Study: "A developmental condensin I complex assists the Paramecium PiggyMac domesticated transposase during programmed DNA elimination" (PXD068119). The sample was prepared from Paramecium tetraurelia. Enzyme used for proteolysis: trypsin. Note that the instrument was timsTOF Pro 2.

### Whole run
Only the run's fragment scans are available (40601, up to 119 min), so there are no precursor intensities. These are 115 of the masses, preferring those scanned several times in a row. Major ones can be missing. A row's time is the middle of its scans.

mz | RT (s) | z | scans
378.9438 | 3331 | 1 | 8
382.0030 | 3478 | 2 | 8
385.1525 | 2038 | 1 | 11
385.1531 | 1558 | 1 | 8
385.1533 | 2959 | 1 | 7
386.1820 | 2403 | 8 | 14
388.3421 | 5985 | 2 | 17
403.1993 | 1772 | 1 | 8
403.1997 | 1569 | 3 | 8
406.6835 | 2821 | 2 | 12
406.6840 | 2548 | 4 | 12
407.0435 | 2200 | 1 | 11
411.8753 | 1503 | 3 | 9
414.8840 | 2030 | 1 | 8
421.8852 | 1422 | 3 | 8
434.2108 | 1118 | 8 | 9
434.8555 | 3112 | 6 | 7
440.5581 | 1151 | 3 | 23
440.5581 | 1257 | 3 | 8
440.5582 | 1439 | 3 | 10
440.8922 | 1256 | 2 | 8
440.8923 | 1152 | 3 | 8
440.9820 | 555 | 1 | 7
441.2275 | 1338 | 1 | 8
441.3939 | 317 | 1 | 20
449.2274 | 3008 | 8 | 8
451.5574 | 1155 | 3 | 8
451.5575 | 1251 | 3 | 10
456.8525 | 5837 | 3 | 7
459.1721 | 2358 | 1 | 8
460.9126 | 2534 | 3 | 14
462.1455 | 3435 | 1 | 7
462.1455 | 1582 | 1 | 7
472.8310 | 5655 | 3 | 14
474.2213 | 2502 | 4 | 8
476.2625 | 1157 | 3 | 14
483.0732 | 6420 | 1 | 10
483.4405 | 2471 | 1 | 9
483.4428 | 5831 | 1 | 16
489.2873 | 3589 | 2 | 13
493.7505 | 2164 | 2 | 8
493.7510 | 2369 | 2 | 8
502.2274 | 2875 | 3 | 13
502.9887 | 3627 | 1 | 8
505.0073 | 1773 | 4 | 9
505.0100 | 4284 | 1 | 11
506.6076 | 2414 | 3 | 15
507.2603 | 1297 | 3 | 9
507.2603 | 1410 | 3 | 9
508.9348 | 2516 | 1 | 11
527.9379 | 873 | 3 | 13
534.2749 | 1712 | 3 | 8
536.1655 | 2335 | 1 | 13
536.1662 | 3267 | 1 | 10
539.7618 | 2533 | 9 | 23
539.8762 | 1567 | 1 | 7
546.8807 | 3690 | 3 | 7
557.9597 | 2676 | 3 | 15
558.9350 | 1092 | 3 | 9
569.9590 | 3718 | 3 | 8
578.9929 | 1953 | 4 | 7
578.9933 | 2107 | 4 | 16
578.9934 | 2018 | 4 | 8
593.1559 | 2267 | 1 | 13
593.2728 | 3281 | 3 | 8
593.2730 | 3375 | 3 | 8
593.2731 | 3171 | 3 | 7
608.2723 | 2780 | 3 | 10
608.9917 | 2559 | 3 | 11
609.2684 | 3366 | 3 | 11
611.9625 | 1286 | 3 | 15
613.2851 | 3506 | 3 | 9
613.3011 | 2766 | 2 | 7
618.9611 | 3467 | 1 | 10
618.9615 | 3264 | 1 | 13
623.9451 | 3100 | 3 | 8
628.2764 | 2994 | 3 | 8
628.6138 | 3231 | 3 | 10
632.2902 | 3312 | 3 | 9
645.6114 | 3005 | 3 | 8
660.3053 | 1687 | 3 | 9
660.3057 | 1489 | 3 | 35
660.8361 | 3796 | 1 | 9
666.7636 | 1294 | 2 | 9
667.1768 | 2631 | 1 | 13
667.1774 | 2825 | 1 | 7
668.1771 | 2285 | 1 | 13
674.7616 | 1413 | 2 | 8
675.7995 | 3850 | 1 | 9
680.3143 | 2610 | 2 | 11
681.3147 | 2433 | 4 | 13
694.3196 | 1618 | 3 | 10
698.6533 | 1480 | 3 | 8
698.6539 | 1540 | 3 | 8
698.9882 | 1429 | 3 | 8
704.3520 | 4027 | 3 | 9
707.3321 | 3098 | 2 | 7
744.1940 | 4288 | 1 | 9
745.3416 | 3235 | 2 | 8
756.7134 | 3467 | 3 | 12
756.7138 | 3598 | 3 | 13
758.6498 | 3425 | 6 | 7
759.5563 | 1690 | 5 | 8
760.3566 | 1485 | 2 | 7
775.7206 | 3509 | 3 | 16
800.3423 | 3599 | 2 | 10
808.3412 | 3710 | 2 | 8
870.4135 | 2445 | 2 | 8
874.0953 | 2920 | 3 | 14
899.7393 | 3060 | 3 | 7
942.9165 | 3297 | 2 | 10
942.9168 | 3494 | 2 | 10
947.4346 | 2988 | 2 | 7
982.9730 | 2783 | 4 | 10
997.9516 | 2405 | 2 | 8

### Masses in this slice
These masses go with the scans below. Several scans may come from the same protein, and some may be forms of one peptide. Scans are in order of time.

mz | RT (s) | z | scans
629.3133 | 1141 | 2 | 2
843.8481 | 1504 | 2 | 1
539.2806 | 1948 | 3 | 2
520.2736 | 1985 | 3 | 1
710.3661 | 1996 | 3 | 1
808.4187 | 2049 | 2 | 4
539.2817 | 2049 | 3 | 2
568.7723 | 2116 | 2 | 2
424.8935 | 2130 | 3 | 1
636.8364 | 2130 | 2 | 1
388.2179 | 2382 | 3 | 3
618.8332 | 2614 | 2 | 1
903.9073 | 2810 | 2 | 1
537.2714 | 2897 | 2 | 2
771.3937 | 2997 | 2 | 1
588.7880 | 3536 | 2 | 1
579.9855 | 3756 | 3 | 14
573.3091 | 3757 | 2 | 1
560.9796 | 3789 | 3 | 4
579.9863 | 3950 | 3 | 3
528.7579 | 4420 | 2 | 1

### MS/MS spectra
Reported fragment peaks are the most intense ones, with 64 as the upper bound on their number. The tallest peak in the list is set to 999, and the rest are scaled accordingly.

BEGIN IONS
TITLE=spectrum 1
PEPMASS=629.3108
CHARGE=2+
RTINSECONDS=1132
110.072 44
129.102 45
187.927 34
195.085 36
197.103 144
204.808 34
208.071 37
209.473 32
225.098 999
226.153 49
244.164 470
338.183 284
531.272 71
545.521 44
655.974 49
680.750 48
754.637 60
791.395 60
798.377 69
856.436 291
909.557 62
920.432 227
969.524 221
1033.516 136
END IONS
Ranked matches:
  SHIEM(+15.99)LASQ(+0.98)PK, 98%
Source protein: PiggyBac transposable element-derived protein domain-containing protein (GSPATT00012475001, A0D1N4)
Interpreted peaks: b(2) (225.098), y(2) (244.164), y(8)-CH4SO (856.436), b(3) (338.183), y(8) (920.432), y(9)-CH4SO (969.524), a(2) (197.103), y(9) (1033.516), y(5) (531.272), b(7) (798.377), y(7) (791.395), y(2)-H2O (226.153), y(1)-H2O (129.102), immonium H (110.072)

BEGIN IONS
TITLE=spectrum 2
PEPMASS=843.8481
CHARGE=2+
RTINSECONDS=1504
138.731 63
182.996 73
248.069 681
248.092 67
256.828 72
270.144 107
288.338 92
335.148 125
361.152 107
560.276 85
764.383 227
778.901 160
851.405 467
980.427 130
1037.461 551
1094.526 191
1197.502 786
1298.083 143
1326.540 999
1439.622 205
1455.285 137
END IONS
Ranked matches:
  SC(+57.02)IEC(+57.02)GESSQTIC(+57.02)R, 99%
Source protein: PiggyBac transposable element-derived protein domain-containing protein (GSPATT00012475001, A0D1N4)
Interpreted peaks: y(11) (1326.540), y(10) (1197.502), b(2) (248.069), y(9) (1037.461), y(7) (851.405), y(6) (764.383), y(12) (1439.622), y(8) (980.427), y(2) (335.148), b(3) (361.152)

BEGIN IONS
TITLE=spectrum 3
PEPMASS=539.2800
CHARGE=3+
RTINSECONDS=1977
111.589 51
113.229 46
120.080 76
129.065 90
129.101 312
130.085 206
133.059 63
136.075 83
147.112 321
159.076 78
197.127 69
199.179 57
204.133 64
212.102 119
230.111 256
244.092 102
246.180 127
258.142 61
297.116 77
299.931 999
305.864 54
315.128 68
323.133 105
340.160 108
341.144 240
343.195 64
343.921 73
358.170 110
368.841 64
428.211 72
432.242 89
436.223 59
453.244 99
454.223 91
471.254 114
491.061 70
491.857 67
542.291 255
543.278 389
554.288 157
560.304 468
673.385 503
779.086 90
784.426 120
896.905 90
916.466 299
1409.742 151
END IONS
Ranked matches:
  QTQLTQDQIQE(+57.02)VK, 90%
Source protein: PiggyBac transposable element-derived protein domain-containing protein (GSPATT00012475001, A0D1N4)
Interpreted peaks: y(5) (673.385), y(4) (560.304), y(4)-NH3 (543.278), y(1) (147.112), y(1)-H2O (129.101), y(7) (916.466), b(2) (230.111), y(4)-H2O (542.291), b(3)-NH3 (341.144), y(1)-NH3 (130.085), b(5)-H2O (554.288), y(2) (246.180), b(2)-H2O (212.102), b(4) (471.254), b(3) (358.170), b(3)-H2O (340.160), internal QD (244.092), b(4)-H2O (453.244), b(4)-NH3 (454.223), y(3) (432.242), internal QE(+57.02)-H2O (297.116), internal IQE(+57.02) (428.211), internal QE(+57.02) (315.128), internal TQL (343.195)

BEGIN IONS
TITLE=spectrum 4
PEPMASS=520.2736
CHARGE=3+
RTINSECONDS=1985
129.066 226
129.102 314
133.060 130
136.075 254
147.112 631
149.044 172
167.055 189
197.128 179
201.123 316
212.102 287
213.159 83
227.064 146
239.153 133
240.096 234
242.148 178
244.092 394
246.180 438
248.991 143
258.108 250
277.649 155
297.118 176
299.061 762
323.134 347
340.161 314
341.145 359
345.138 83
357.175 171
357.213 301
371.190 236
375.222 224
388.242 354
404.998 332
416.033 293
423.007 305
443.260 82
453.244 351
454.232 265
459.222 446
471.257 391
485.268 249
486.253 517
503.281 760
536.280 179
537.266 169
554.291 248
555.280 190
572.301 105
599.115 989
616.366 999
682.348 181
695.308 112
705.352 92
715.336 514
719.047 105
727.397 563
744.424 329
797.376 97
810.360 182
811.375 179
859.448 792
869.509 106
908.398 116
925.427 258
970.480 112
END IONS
Relative to scan 3, this peptide measures about 57.02 Da lighter. Shared peaks include that scan's b(4), y(1) and y(2). Moved by the same mass: scan 3's y(3) to 375.222, y(4) to 503.281, y(5) to 616.366, y(7) to 859.448.
Ranked matches:
  QTQLTQDQIQEVK, 99%
Source protein: PiggyBac transposable element-derived protein domain-containing protein (GSPATT00012475001, A0D1N4)
Interpreted peaks: y(5) (616.366), y(7) (859.448), y(4) (503.281), y(1) (147.112), y(6)-NH3 (727.397), y(4)-NH3 (486.253), y(2) (246.180), internal QD (244.092), b(4) (471.257), b(3)-NH3 (341.145), b(4)-H2O (453.244), y(6) (744.424), b(3)-H2O (340.161), y(1)-H2O (129.102), y(3)-H2O (357.213), b(2)-H2O (212.102), b(4)-NH3 (454.232), b(8)-H2O (925.427), internal QE (258.108), y(4)-H2O (485.268), b(5)-H2O (554.291), internal IQE (371.190), internal QE-H2O (240.096), y(3) (375.222), b(5)-NH3 (555.280), b(6)-H2O (682.348), internal QL (242.148), internal DQI (357.175), y(8)-NH3 (970.480), b(5) (572.301), b(7)-H2O (797.376), internal TQD (345.138), a(4) (443.260)

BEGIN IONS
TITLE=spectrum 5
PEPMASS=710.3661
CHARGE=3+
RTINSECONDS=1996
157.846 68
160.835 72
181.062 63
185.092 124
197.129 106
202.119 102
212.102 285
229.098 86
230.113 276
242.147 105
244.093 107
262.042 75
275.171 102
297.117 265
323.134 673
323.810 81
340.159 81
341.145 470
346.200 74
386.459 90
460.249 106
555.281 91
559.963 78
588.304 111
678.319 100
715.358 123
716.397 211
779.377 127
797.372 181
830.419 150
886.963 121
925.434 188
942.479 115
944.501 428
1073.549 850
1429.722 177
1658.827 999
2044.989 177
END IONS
Relative to scan 3, this peptide measures about 513.26 Da heavier. Shared peaks include scan 3's b(2). Shifted by that mass: scan 3's y(4) to 1073.549 (y(9) here), y(7) to 1429.722 (y(12) here).
Ranked matches:
  QTQLTQDQIQ(+0.98)EVKQNAQK, 98%
Source protein: PiggyBac transposable element-derived protein domain-containing protein (GSPATT00012475001, A0D1N4)
Interpreted peaks: y(14) (1658.827), y(9) (1073.549), b(3)-NH3 (341.145), y(8) (944.501), b(2)-H2O (212.102), b(2) (230.113), y(6) (716.397), b(8)-H2O (925.434), b(7)-H2O (797.372), y(12) (1429.722), y(13)²⁺ (779.377), y(12)²⁺ (715.358), y(5) (588.304), internal QD (244.093), y(4) (460.249), internal QL (242.147), y(2) (275.171), a(2) (202.119), b(5)-NH3 (555.281), b(3)-H2O (340.159), y(3) (346.200)

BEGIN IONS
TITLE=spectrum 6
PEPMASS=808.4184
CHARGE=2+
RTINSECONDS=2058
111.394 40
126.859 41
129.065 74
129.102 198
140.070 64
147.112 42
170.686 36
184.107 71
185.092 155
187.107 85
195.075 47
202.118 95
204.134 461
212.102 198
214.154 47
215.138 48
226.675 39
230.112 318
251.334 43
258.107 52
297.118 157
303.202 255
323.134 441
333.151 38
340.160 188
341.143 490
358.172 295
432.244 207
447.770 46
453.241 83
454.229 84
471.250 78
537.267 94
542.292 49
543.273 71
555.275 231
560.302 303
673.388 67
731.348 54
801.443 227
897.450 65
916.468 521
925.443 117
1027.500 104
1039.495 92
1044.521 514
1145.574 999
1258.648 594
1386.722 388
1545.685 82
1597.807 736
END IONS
Ranked matches:
  QTQLTQDQIQEVK(+57.02), 40%
  QTQLTQDQIQE(+57.02)VK, 15%
Same sequence; the site is what is uncertain.
Source protein: PiggyBac transposable element-derived protein domain-containing protein (GSPATT00012475001, A0D1N4), if the peptide is right
Interpreted peaks, taking the likeliest candidate: y(9) (1145.574), y(10) (1258.648), y(7) (916.468), y(8) (1044.521), b(3)-NH3 (341.143), y(1) (204.134), y(11) (1386.722), b(2) (230.112), y(4) (560.302), b(3) (358.172), y(2) (303.202), b(5)-NH3 (555.275), y(6) (801.443), y(3) (432.244), b(2)-H2O (212.102), b(3)-H2O (340.160), b(8)-H2O (925.443), y(8)-NH3 (1027.500), a(2) (202.118), b(9)-NH3 (1039.495), y(1)-NH3 (187.107), b(4)-NH3 (454.229), b(4)-H2O (453.241), b(4) (471.250), y(4)-NH3 (543.273), y(5) (673.388), internal QE (258.107), y(4)-H2O (542.292), internal LT (215.138)

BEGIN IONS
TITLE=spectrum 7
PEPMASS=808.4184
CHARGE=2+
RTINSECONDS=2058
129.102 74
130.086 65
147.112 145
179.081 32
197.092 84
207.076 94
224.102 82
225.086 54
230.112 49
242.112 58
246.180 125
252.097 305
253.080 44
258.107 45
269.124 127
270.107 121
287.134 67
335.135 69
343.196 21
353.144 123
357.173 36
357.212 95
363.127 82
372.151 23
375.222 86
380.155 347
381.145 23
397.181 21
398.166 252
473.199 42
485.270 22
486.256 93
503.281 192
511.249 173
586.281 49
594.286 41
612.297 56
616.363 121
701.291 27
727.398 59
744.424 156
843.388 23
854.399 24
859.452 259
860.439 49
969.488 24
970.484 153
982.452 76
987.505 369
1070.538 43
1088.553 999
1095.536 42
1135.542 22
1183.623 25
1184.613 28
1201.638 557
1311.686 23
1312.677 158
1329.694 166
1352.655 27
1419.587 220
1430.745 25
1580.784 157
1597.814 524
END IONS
Ranked matches:
  (+57.02)-QTQLTQDQIQEVK, 45%
Source protein: PiggyBac transposable element-derived protein domain-containing protein (GSPATT00012475001, A0D1N4), if the peptide is right
Interpreted peaks: y(9) (1088.553), y(10) (1201.638), y(8) (987.505), y(7) (859.452), b(3)-NH3 (398.166), y(4) (503.281), b(4)-NH3 (511.249), y(11) (1329.694), y(11)-NH3 (1312.677), y(6) (744.424), y(8)-NH3 (970.484), y(1) (147.112), b(2)-H2O (269.124), y(2) (246.180), y(5) (616.363), b(2)-NH3 (270.107), y(3)-H2O (357.212), y(4)-NH3 (486.256), y(3) (375.222), b(8)-H2O (982.452), y(1)-H2O (129.102), b(2) (287.134), y(1)-NH3 (130.086), y(6)-NH3 (727.398), b(5)-NH3 (612.297), internal TQ (230.112), internal QE (258.107), y(9)-H2O (1070.538), internal TQDQ (473.199), b(9)-H2O (1095.536), internal DQI (357.173), y(10)-NH3 (1184.613), y(12) (1430.745), y(10)-H2O (1183.623), b(7)-H2O (854.399), y(8)-H2O (969.488), y(11)-H2O (1311.686), internal QDQ (372.151), y(4)-H2O (485.270), internal TQL (343.196), b(3)-H2O (397.181)

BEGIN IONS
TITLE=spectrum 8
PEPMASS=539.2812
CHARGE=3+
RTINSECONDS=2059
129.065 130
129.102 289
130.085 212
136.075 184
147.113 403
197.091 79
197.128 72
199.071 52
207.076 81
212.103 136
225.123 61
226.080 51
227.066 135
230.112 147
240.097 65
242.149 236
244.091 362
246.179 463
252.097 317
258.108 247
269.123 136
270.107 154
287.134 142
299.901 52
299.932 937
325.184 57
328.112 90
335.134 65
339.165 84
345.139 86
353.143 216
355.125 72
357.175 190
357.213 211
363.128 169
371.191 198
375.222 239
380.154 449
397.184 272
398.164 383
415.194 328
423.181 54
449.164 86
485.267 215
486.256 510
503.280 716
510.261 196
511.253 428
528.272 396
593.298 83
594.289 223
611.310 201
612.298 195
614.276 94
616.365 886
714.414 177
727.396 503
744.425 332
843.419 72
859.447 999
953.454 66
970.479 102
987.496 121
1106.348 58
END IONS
Ranked matches:
  (+57.02)-QTQLTQDQIQEVK, 45%
Source protein: PiggyBac transposable element-derived protein domain-containing protein (GSPATT00012475001, A0D1N4), if the peptide is right
Interpreted peaks: y(7) (859.447), y(5) (616.365), y(4) (503.280), y(4)-NH3 (486.256), y(6)-NH3 (727.396), y(2) (246.179), b(4)-NH3 (511.253), y(1) (147.113), b(4) (528.272), b(3)-NH3 (398.164), internal QD (244.091), y(6) (744.425), b(3) (415.194), y(1)-H2O (129.102), b(3)-H2O (397.184), internal QE (258.108), y(3) (375.222), internal QL (242.149), y(4)-H2O (485.267), y(1)-NH3 (130.085), y(3)-H2O (357.213), b(5)-H2O (611.310), internal IQE (371.191), b(4)-H2O (510.261), b(5)-NH3 (612.298), internal DQI (357.175), b(2)-NH3 (270.107), internal TQ (230.112), b(2) (287.134), internal TQ-H2O (212.103), b(2)-H2O (269.123), y(8) (987.496), y(8)-NH3 (970.479), internal TQD (345.139), internal QE-H2O (240.097)

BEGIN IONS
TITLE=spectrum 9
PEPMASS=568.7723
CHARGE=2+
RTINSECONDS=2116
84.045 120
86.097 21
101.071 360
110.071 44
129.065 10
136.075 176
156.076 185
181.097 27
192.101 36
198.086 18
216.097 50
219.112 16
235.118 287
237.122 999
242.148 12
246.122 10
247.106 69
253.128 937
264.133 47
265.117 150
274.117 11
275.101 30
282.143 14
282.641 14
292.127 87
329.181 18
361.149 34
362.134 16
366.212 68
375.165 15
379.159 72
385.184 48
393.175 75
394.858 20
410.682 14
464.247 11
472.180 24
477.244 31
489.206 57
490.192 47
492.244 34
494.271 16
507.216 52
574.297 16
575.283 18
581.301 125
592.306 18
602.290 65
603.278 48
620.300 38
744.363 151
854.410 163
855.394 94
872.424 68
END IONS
Ranked matches:
  TYQYSQIPH, 99%
Source protein: PiggyBac transposable element-derived protein domain-containing protein (GSPATT00012475001, A0D1N4)
Interpreted peaks: a(2) (237.122), y(2) (253.128), immonium Q (101.071), y(2)-H2O (235.118), y(1) (156.076), immonium Y (136.075), y(7)-H2O (854.410), y(6) (744.363), b(2) (265.117), y(5) (581.301), immonium Q-NH3 (84.045), y(7)-NH3 (855.394), internal YQ (292.127), b(3) (393.175), internal QYS (379.159), b(2)-H2O (247.106), y(3) (366.212), y(7) (872.424), internal QYSQ (507.216), internal SQ (216.097), internal YQ-CO (264.133), immonium H (110.071), internal QYS-H2O (361.149), internal YSQI (492.244), y(4)-NH3 (477.244), immonium L/I (86.097), internal SQI (329.181), internal SQ-H2O (198.086), y(4) (494.271), b(3)-H2O (375.165), y(5)-NH3²⁺ (282.641), internal QI (242.148)

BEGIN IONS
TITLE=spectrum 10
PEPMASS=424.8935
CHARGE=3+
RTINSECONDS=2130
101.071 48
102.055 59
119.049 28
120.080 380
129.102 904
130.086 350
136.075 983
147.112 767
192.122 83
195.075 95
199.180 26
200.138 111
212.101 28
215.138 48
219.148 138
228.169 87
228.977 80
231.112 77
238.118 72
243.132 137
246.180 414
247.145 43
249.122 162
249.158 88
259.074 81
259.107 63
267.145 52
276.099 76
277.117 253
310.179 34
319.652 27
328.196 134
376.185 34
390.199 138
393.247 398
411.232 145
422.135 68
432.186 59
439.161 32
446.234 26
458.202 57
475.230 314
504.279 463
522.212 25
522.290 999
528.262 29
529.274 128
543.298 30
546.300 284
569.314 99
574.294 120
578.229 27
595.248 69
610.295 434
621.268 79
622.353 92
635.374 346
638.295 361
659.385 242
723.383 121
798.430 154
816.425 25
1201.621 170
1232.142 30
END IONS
Ranked matches:
  AKQM(+15.99)YLEFVK, 99%
Source protein: PiggyBac transposable element-derived protein domain-containing protein (GSPATT00012475001, A0D1N4)
Interpreted peaks: y(4) (522.290), immonium Y (136.075), y(1)-H2O (129.102), y(1) (147.112), y(4)-H2O (504.279), a(5) (610.295), y(2) (246.180), y(3) (393.247), immonium F (120.080), b(5) (638.295), y(1)-NH3 (130.086), y(5) (635.374), b(4) (475.230), internal EF (277.117), y(9) (1201.621), internal EF-CO (249.122), y(6) (798.430), b(4)-CH4SO (411.232), internal FV-CO (219.148), internal LEF (390.199), internal LE (243.132), b(3) (328.196), b(5)-CH4SO (574.294), b(2) (200.138), y(2)-H2O (228.169), b(5)-NH3 (621.268), internal QM(+15.99) (276.099), b(4)²⁺ (238.118), internal EF-H2O (259.107), immonium E (102.055), b(4)-NH3 (458.202), immonium Q (101.071), internal LE-CO (215.138), internal FV (247.145), internal EFV (376.185), internal QM(+15.99)Y (439.161), y(8)-H2O²⁺ (528.262), b(5)²⁺ (319.652), b(7)-CH4SO (816.425)

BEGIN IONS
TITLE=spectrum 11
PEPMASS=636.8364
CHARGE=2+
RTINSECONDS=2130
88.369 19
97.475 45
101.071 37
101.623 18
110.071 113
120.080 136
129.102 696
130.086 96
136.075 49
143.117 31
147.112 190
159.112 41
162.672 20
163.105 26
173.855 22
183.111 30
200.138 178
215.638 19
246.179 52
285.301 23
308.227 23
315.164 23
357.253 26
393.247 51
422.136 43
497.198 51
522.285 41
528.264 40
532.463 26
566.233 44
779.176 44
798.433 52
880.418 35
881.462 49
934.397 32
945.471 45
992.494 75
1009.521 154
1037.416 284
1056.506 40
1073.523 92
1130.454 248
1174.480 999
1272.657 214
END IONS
The same neutral mass as scan 10, at another charge and at about the same time. Recurring here: scan 10's b(2), y(1), y(2), y(3), y(4) and y(6).
Ranked matches:
  AKQM(+15.99)YLEFVK, 99%
Source protein: PiggyBac transposable element-derived protein domain-containing protein (GSPATT00012475001, A0D1N4)
Interpreted peaks: y(1)-H2O (129.102), parent (1272.657), y(1) (147.112), b(2) (200.138), immonium F (120.080), y(1)-NH3 (130.086), y(8) (1073.523), y(6) (798.433), y(2) (246.179), y(3) (393.247), immonium Y (136.075), y(7) (945.471), y(4) (522.285), y(8)-H2O²⁺ (528.264), y(8)-NH3 (1056.506), immonium Q (101.071), b(7) (880.418), b(2)-NH3 (183.111)

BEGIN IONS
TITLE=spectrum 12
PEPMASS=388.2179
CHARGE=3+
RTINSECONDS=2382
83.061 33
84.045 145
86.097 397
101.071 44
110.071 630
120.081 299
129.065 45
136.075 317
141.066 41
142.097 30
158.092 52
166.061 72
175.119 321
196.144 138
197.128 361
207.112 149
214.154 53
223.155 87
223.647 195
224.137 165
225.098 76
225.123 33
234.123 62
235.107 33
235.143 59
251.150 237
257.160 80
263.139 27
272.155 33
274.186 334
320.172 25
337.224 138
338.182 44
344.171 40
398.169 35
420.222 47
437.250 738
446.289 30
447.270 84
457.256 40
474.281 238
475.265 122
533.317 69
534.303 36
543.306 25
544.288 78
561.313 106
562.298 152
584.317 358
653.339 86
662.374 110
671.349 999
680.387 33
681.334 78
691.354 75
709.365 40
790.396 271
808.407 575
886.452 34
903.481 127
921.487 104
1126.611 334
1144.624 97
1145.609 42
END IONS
Ranked matches:
  QLLHSFYVR, 99%
Source protein: PiggyBac transposable element-derived protein domain-containing protein (GSPATT00012475001, A0D1N4)
Interpreted peaks: y(5) (671.349), y(3) (437.250), immonium H (110.071), y(6) (808.407), immonium L/I (86.097), y(4) (584.317), y(2) (274.186), y(1) (175.119), immonium Y (136.075), immonium F (120.081), y(6)-H2O (790.396), b(4)-H2O (474.281), internal LH (251.150), b(2)-H2O (224.137), b(5)-NH3 (562.298), internal SF-CO (207.112), immonium Q-NH3 (84.045), b(3)-H2O (337.224), y(7)-H2O (903.481), b(4)-NH3 (475.265), b(5)-H2O (561.313), y(7) (921.487), internal LH-CO (223.155), y(5)-H2O (653.339), y(2)-NH3 (257.160), internal HS (225.098), internal YV-CO (235.143), a(2) (214.154), y(1)-NH3 (158.092), y(3)-NH3 (420.222), internal LHS (338.182), a(1) (101.071), b(6)-NH3 (709.365), internal SFY (398.169), internal SF (235.107), b(2)-NH3 (225.123), internal YV (263.139), internal LHS-H2O (320.172)

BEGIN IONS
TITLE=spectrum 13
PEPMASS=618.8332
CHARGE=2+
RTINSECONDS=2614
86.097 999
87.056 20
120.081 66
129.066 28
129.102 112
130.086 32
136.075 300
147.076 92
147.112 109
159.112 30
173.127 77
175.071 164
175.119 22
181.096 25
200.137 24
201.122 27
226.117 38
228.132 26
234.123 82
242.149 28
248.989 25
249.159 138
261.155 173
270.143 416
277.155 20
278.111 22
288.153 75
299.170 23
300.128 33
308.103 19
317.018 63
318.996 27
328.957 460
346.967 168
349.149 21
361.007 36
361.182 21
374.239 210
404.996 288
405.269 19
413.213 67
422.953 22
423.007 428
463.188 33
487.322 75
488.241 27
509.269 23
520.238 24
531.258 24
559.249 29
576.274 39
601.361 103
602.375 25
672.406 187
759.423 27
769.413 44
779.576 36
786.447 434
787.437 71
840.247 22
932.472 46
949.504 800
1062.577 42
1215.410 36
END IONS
Ranked matches:
  SSIYNANILNK, 99%
Source protein: PiggyBac transposable element-derived protein domain-containing protein (GSPATT00012475001, A0D1N4)
Interpreted peaks: immonium L/I (86.097), y(8) (949.504), y(7) (786.447), b(3)-H2O (270.143), immonium Y (136.075), y(3) (374.239), y(6) (672.406), y(2) (261.155), b(2) (175.071), internal IY-CO (249.159), y(1)-H2O (129.102), y(1) (147.112), y(5) (601.361), a(2) (147.076), internal SI-CO (173.127), b(3) (288.153), y(4) (487.322), internal NANI (413.213), y(8)-NH3 (932.472), y(7)-NH3 (769.413), y(9) (1062.577), internal NAN (300.128), y(1)-NH3 (130.086), internal SI (201.122), internal NI (228.132), internal NI-CO (200.137), internal ANI (299.170), internal YN (278.111), internal YNA (349.149), internal IY (277.155), immonium N (87.056)

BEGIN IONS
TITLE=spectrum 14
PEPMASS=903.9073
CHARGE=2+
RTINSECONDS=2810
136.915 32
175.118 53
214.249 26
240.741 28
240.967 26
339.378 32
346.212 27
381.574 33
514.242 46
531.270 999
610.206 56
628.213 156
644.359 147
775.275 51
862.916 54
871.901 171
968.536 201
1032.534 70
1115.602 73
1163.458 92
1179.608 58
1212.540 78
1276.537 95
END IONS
Ranked matches:
  EC(+57.02)SNHFQM(+15.99)LIPVC(+57.02)R, 90%
Source protein: PiggyBac transposable element-derived protein domain-containing protein (GSPATT00012475001, A0D1N4)
Interpreted peaks: y(4) (531.270), y(8)-CH4SO (968.536), parent-CH4SO²⁺ (871.901), b(5) (628.213), y(5) (644.359), b(10) (1276.537), b(9) (1163.458), b(10)-CH4SO (1212.540), y(9)-CH4SO (1115.602), y(8) (1032.534), y(9) (1179.608), b(5)-H2O (610.206), y(1) (175.118), b(6) (775.275), y(4)-NH3 (514.242)

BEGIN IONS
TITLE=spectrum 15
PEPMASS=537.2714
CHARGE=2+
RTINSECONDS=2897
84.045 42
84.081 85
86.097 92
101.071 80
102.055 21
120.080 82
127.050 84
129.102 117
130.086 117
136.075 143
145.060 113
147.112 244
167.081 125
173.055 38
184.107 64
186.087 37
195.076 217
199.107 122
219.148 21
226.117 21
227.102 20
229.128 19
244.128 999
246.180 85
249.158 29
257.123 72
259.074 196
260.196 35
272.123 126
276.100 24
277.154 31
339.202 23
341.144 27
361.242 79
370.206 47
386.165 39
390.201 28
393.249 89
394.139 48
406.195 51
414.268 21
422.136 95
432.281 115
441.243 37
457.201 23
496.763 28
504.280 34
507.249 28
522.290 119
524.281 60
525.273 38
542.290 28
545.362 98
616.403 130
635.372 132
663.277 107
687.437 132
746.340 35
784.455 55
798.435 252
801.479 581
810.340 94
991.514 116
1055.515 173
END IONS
Relative to scan 11, the neutral mass is about 199.13 Da lighter. The peaks in common include scan 11's y(1), y(2), y(3), y(4) and y(6).
Ranked matches:
  QM(+15.99)YLEFVK, 99%
Source protein: PiggyBac transposable element-derived protein domain-containing protein (GSPATT00012475001, A0D1N4)
Interpreted peaks: y(6) (798.435), y(1) (147.112), b(2)-NH3 (259.074), immonium Y (136.075), y(5) (635.372), y(4) (522.290), y(1)-H2O (129.102), y(1)-NH3 (130.086), b(5)-H2O (663.277), b(3)-NH3 (422.136), b(6)-H2O (810.340), immonium L/I (86.097), y(3) (393.249), immonium K-NH3 (84.081), y(2) (246.180), immonium F (120.080), a(1) (101.071), internal YLE (406.195), immonium E-H2O (84.045), y(4)-H2O (504.280), internal LEF (390.201), b(2) (276.100), immonium E (102.055)

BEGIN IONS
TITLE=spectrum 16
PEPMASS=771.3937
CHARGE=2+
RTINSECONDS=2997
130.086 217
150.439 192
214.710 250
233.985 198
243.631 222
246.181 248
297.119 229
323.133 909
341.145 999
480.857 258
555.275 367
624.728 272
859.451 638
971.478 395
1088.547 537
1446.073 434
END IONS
Against scan 4, the neutral mass is about 17.03 Da lighter. Shared peaks include scan 4's y(2) and y(7). Moved by the same mass: that scan's b(5) to 555.275.
Ranked matches:
  (-17.03)-QTQLTQDQIQEVK, 90%
Source protein: PiggyBac transposable element-derived protein domain-containing protein (GSPATT00012475001, A0D1N4)
Interpreted peaks: b(3) (341.145), b(3)-H2O (323.133), y(7) (859.451), y(9) (1088.547), b(5) (555.275), y(2) (246.181), y(1)-NH3 (130.086)

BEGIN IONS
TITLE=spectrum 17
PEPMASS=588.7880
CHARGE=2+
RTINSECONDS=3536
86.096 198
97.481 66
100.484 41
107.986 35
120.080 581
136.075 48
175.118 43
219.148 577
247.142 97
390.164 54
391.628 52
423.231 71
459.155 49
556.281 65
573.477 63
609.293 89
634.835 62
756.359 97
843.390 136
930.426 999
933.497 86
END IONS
Ranked matches:
  FVSSFADFTR, 99%
Source protein: PiggyBac transposable element-derived protein domain-containing protein (GSPATT00012475001, A0D1N4)
Interpreted peaks: y(8) (930.426), immonium F (120.080), a(2) (219.148), y(7) (843.390), b(2) (247.142), y(6) (756.359), y(5) (609.293), y(3) (423.231), y(1) (175.118)

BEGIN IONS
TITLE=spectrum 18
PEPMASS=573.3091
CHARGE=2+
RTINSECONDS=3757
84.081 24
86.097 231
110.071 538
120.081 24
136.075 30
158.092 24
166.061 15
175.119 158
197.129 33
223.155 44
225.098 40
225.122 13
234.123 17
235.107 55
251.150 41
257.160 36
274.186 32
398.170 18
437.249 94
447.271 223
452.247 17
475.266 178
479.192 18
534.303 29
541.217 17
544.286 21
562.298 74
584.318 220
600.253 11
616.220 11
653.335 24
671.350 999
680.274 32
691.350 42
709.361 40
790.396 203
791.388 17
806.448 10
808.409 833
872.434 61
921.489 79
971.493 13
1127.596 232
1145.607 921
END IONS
Compared with scan 12, the neutral mass is about 17.03 Da lighter. The peaks in common include that scan's y(1), y(2), y(3), y(4), y(5), y(6) and y(7).
Ranked matches:
  (-17.03)-QLLHSFYVR, 99%
Source protein: PiggyBac transposable element-derived protein domain-containing protein (GSPATT00012475001, A0D1N4)
Interpreted peaks: y(5) (671.350), parent (1145.607), y(6) (808.409), immonium H (110.071), immonium L/I (86.097), a(4) (447.271), y(4) (584.318), y(6)-H2O (790.396), b(4) (475.266), y(1) (175.119), y(3) (437.249), y(7) (921.489), b(5) (562.298), b(7) (872.434), internal SF (235.107), internal LH-CO (223.155), b(6)-H2O (691.350), internal LH (251.150), internal HS (225.098), b(6) (709.361), y(2)-NH3 (257.160), a(2) (197.129), y(2) (274.186), immonium Y (136.075), a(5) (534.303), immonium F (120.081), y(5)-H2O (653.335), y(1)-NH3 (158.092), b(5)-H2O (544.286), internal SFY (398.170), y(6)-NH3 (791.388), y(7)-H2O²⁺ (452.247), b(2) (225.122), b(8) (971.493)

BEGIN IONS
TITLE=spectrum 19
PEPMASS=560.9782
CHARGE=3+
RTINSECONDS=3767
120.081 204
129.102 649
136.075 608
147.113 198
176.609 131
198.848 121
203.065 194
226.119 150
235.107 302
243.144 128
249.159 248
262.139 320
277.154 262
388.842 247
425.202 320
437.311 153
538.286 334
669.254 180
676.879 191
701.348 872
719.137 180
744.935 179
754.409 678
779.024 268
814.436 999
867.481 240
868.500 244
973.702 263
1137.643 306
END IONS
Ranked matches:
  SDVNKPIILYLYDK, 99%
Source protein: PiggyBac transposable element-derived protein domain-containing protein (GSPATT00012475001, A0D1N4)
Interpreted peaks: y(6) (814.436), y(5) (701.348), b(7) (754.409), y(1)-H2O (129.102), immonium Y (136.075), y(4) (538.286), y(2) (262.139), y(3) (425.202), y(9) (1137.643), internal LY (277.154), internal LY-CO (249.159), y(1) (147.113), b(2) (203.065), internal PIIL (437.311), internal NK (243.144)

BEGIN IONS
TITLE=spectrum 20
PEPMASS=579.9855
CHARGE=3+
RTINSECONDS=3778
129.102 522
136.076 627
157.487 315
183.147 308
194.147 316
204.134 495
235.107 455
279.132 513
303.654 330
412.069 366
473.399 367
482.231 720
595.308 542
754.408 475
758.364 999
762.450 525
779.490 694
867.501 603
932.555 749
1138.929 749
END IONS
Ranked matches:
  SDVNKPIILYLYD(+57.02)K, 35%
Source protein: PiggyBac transposable element-derived protein domain-containing protein (GSPATT00012475001, A0D1N4), if the peptide is right
Interpreted peaks: y(5) (758.364), y(3) (482.231), immonium Y (136.076), b(8) (867.501), y(4) (595.308), y(1)-H2O (129.102), b(7) (754.408)

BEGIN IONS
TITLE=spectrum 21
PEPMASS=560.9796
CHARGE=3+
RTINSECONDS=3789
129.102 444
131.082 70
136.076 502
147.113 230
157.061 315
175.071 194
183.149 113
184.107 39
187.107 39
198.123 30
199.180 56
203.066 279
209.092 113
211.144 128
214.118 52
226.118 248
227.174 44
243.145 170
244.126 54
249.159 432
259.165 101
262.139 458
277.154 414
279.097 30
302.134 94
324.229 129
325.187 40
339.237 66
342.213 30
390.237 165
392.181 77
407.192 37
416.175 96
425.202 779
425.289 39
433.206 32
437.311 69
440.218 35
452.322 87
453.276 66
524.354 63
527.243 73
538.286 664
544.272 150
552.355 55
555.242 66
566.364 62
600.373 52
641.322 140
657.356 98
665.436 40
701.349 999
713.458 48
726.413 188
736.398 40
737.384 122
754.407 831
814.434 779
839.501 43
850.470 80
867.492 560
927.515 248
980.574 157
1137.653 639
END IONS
Same precursor as scan 19 and at about the same time. Recurring here: that scan's b(7), y(1), y(2), y(3), y(4), y(5), y(6) and y(9).
Ranked matches:
  SDVNKPIILYLYDK, 99%
Source protein: PiggyBac transposable element-derived protein domain-containing protein (GSPATT00012475001, A0D1N4)
Interpreted peaks: y(5) (701.349), b(7) (754.407), y(3) (425.202), y(6) (814.434), y(4) (538.286), y(9) (1137.653), b(8) (867.492), immonium Y (136.076), y(2) (262.139), y(1)-H2O (129.102), internal LY-CO (249.159), internal LY (277.154), b(2) (203.066), y(7) (927.515), y(1) (147.113), a(2) (175.071), a(7) (726.413), internal NK (243.145), internal ILY (390.237), b(9) (980.574), b(5) (544.272), b(6) (641.322), internal PII (324.229), internal PI (211.144), b(7)-NH3 (737.384), internal PI-CO (183.149), b(4) (416.175), b(3) (302.134), internal KPII (452.322), b(8)-NH3 (850.470), internal LYD (392.181), b(5)-NH3 (527.243), internal PIIL (437.311), internal KPI (339.237), internal YLYD (555.242), internal II-CO (199.180), y(2)-H2O (244.126), internal VN (214.118), internal PIILY (600.373), internal PIILYL (713.458), internal II (227.174), a(8) (839.501), b(7)-H2O (736.398), y(3)-H2O (407.192), internal YLY (440.218), internal YD (279.097), internal VNK (342.213)

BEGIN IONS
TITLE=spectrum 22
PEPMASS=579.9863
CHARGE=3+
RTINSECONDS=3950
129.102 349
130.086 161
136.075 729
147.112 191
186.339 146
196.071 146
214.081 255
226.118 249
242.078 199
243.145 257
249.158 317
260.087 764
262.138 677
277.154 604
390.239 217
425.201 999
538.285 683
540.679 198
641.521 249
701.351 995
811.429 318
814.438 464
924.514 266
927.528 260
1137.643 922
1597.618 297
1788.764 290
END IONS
Ranked matches:
  SD(+57.02)VNKPIILYLYDK, 40%
  (+57.02)-SDVNKPIILYLYDK, 35%
Same sequence; the site is what is uncertain.
Source protein: PiggyBac transposable element-derived protein domain-containing protein (GSPATT00012475001, A0D1N4), if the peptide is right
Interpreted peaks, taking the likeliest candidate: y(3) (425.201), y(5) (701.351), y(9) (1137.643), b(2) (260.087), immonium Y (136.075), y(4) (538.285), y(2) (262.138), internal LY (277.154), y(6) (814.438), y(1)-H2O (129.102), b(7) (811.429), internal LY-CO (249.158), b(8) (924.514), y(7) (927.528), internal NK (243.145), internal ILY (390.239), b(2)-H2O (242.078), y(1) (147.112), y(1)-NH3 (130.086)

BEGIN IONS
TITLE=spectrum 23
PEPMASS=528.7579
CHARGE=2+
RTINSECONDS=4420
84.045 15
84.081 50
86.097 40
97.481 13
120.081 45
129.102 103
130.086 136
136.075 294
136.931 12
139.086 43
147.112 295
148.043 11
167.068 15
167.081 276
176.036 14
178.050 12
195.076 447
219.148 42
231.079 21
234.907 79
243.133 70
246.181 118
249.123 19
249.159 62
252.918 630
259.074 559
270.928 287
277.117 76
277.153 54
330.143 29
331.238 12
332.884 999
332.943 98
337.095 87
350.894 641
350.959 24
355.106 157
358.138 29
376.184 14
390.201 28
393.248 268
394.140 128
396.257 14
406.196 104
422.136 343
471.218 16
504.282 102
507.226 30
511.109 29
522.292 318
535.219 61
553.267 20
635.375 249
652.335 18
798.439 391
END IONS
Against scan 15, this peptide measures about 17.03 Da lighter. The peaks in common include scan 15's y(1), y(2), y(3), y(4), y(5) and y(6). Shifted by that mass: that scan's b(2) to 259.074.
Ranked matches:
  (-17.03)-QM(+15.99)YLEFVK, 99%
Source protein: PiggyBac transposable element-derived protein domain-containing protein (GSPATT00012475001, A0D1N4)
Interpreted peaks: b(2) (259.074), b(2)-CH4SO (195.076), y(6) (798.439), b(3) (422.136), y(4) (522.292), y(1) (147.112), immonium Y (136.075), y(3) (393.248), y(5) (635.375), y(1)-NH3 (130.086), a(3) (394.140), y(2) (246.181), internal YLE (406.196), y(1)-H2O (129.102), y(4)-H2O (504.282), internal EF (277.117), internal LE (243.133), internal YL-CO (249.159), b(4) (535.219), internal YL (277.153), immonium K-NH3 (84.081), immonium F (120.081), immonium L/I (86.097), a(4) (507.226), b(3)-CH4SO (358.138), internal LEF (390.201), a(2) (231.079), internal YLEF (553.267), internal EF-CO (249.123), a(1) (84.045), internal EFV (376.184)

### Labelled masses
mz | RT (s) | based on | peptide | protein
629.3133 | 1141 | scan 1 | SHIEM(+15.99)LASQ(+0.98)PK | PiggyBac transposable element-derived protein domain-containing protein (A0D1N4)
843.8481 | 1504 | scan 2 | SC(+57.02)IEC(+57.02)GESSQTIC(+57.02)R | PiggyBac transposable element-derived protein domain-containing protein (A0D1N4)
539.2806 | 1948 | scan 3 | QTQLTQDQIQE(+57.02)VK | PiggyBac transposable element-derived protein domain-containing protein (A0D1N4)
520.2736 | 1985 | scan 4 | QTQLTQDQIQEVK | PiggyBac transposable element-derived protein domain-containing protein (A0D1N4)
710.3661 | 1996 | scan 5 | QTQLTQDQIQ(+0.98)EVKQNAQK | PiggyBac transposable element-derived protein domain-containing protein (A0D1N4)
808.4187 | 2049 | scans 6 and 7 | (+57.02)-QTQLTQDQIQEVK (only a guess) | PiggyBac transposable element-derived protein domain-containing protein (A0D1N4), if the peptide is right
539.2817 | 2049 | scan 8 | (+57.02)-QTQLTQDQIQEVK (only a guess) | PiggyBac transposable element-derived protein domain-containing protein (A0D1N4), if the peptide is right
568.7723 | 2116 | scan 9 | TYQYSQIPH | PiggyBac transposable element-derived protein domain-containing protein (A0D1N4)
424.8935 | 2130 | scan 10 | AKQM(+15.99)YLEFVK | PiggyBac transposable element-derived protein domain-containing protein (A0D1N4)
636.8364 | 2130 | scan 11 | AKQM(+15.99)YLEFVK | PiggyBac transposable element-derived protein domain-containing protein (A0D1N4)
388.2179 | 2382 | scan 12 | QLLHSFYVR | PiggyBac transposable element-derived protein domain-containing protein (A0D1N4)
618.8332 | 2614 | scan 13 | SSIYNANILNK | PiggyBac transposable element-derived protein domain-containing protein (A0D1N4)
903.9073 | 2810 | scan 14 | EC(+57.02)SNHFQM(+15.99)LIPVC(+57.02)R | PiggyBac transposable element-derived protein domain-containing protein (A0D1N4)
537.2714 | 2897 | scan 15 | QM(+15.99)YLEFVK | PiggyBac transposable element-derived protein domain-containing protein (A0D1N4)
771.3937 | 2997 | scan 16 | (-17.03)-QTQLTQDQIQEVK | PiggyBac transposable element-derived protein domain-containing protein (A0D1N4)
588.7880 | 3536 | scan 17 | FVSSFADFTR | PiggyBac transposable element-derived protein domain-containing protein (A0D1N4)
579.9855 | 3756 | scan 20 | SDVNKPIILYLYD(+57.02)K (only a guess) | PiggyBac transposable element-derived protein domain-containing protein (A0D1N4), if the peptide is right
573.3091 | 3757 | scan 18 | (-17.03)-QLLHSFYVR | PiggyBac transposable element-derived protein domain-containing protein (A0D1N4)
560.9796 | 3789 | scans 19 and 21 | SDVNKPIILYLYDK | PiggyBac transposable element-derived protein domain-containing protein (A0D1N4)
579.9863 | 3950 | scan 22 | SD(+57.02)VNKPIILYLYDK (only a guess) | PiggyBac transposable element-derived protein domain-containing protein (A0D1N4), if the peptide is right
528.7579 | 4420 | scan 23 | (-17.03)-QM(+15.99)YLEFVK | PiggyBac transposable element-derived protein domain-containing protein (A0D1N4)

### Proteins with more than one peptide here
- Scans 1, 2, 3, 4, 5, 9, 10, 11, 12, 13, 14, 15, 16, 17, 18, 19, 21 and 23: 12 peptides of PiggyBac transposable element-derived protein domain-containing protein (GSPATT00012475001, A0D1N4). These scans cover residues 699-716, 747-756, 766-779, 790-798, 814-824, 837-855, 880-907 and 916-926 of its 1085 residues. Scans 6, 7, 8, 20 and 22 may belong here too.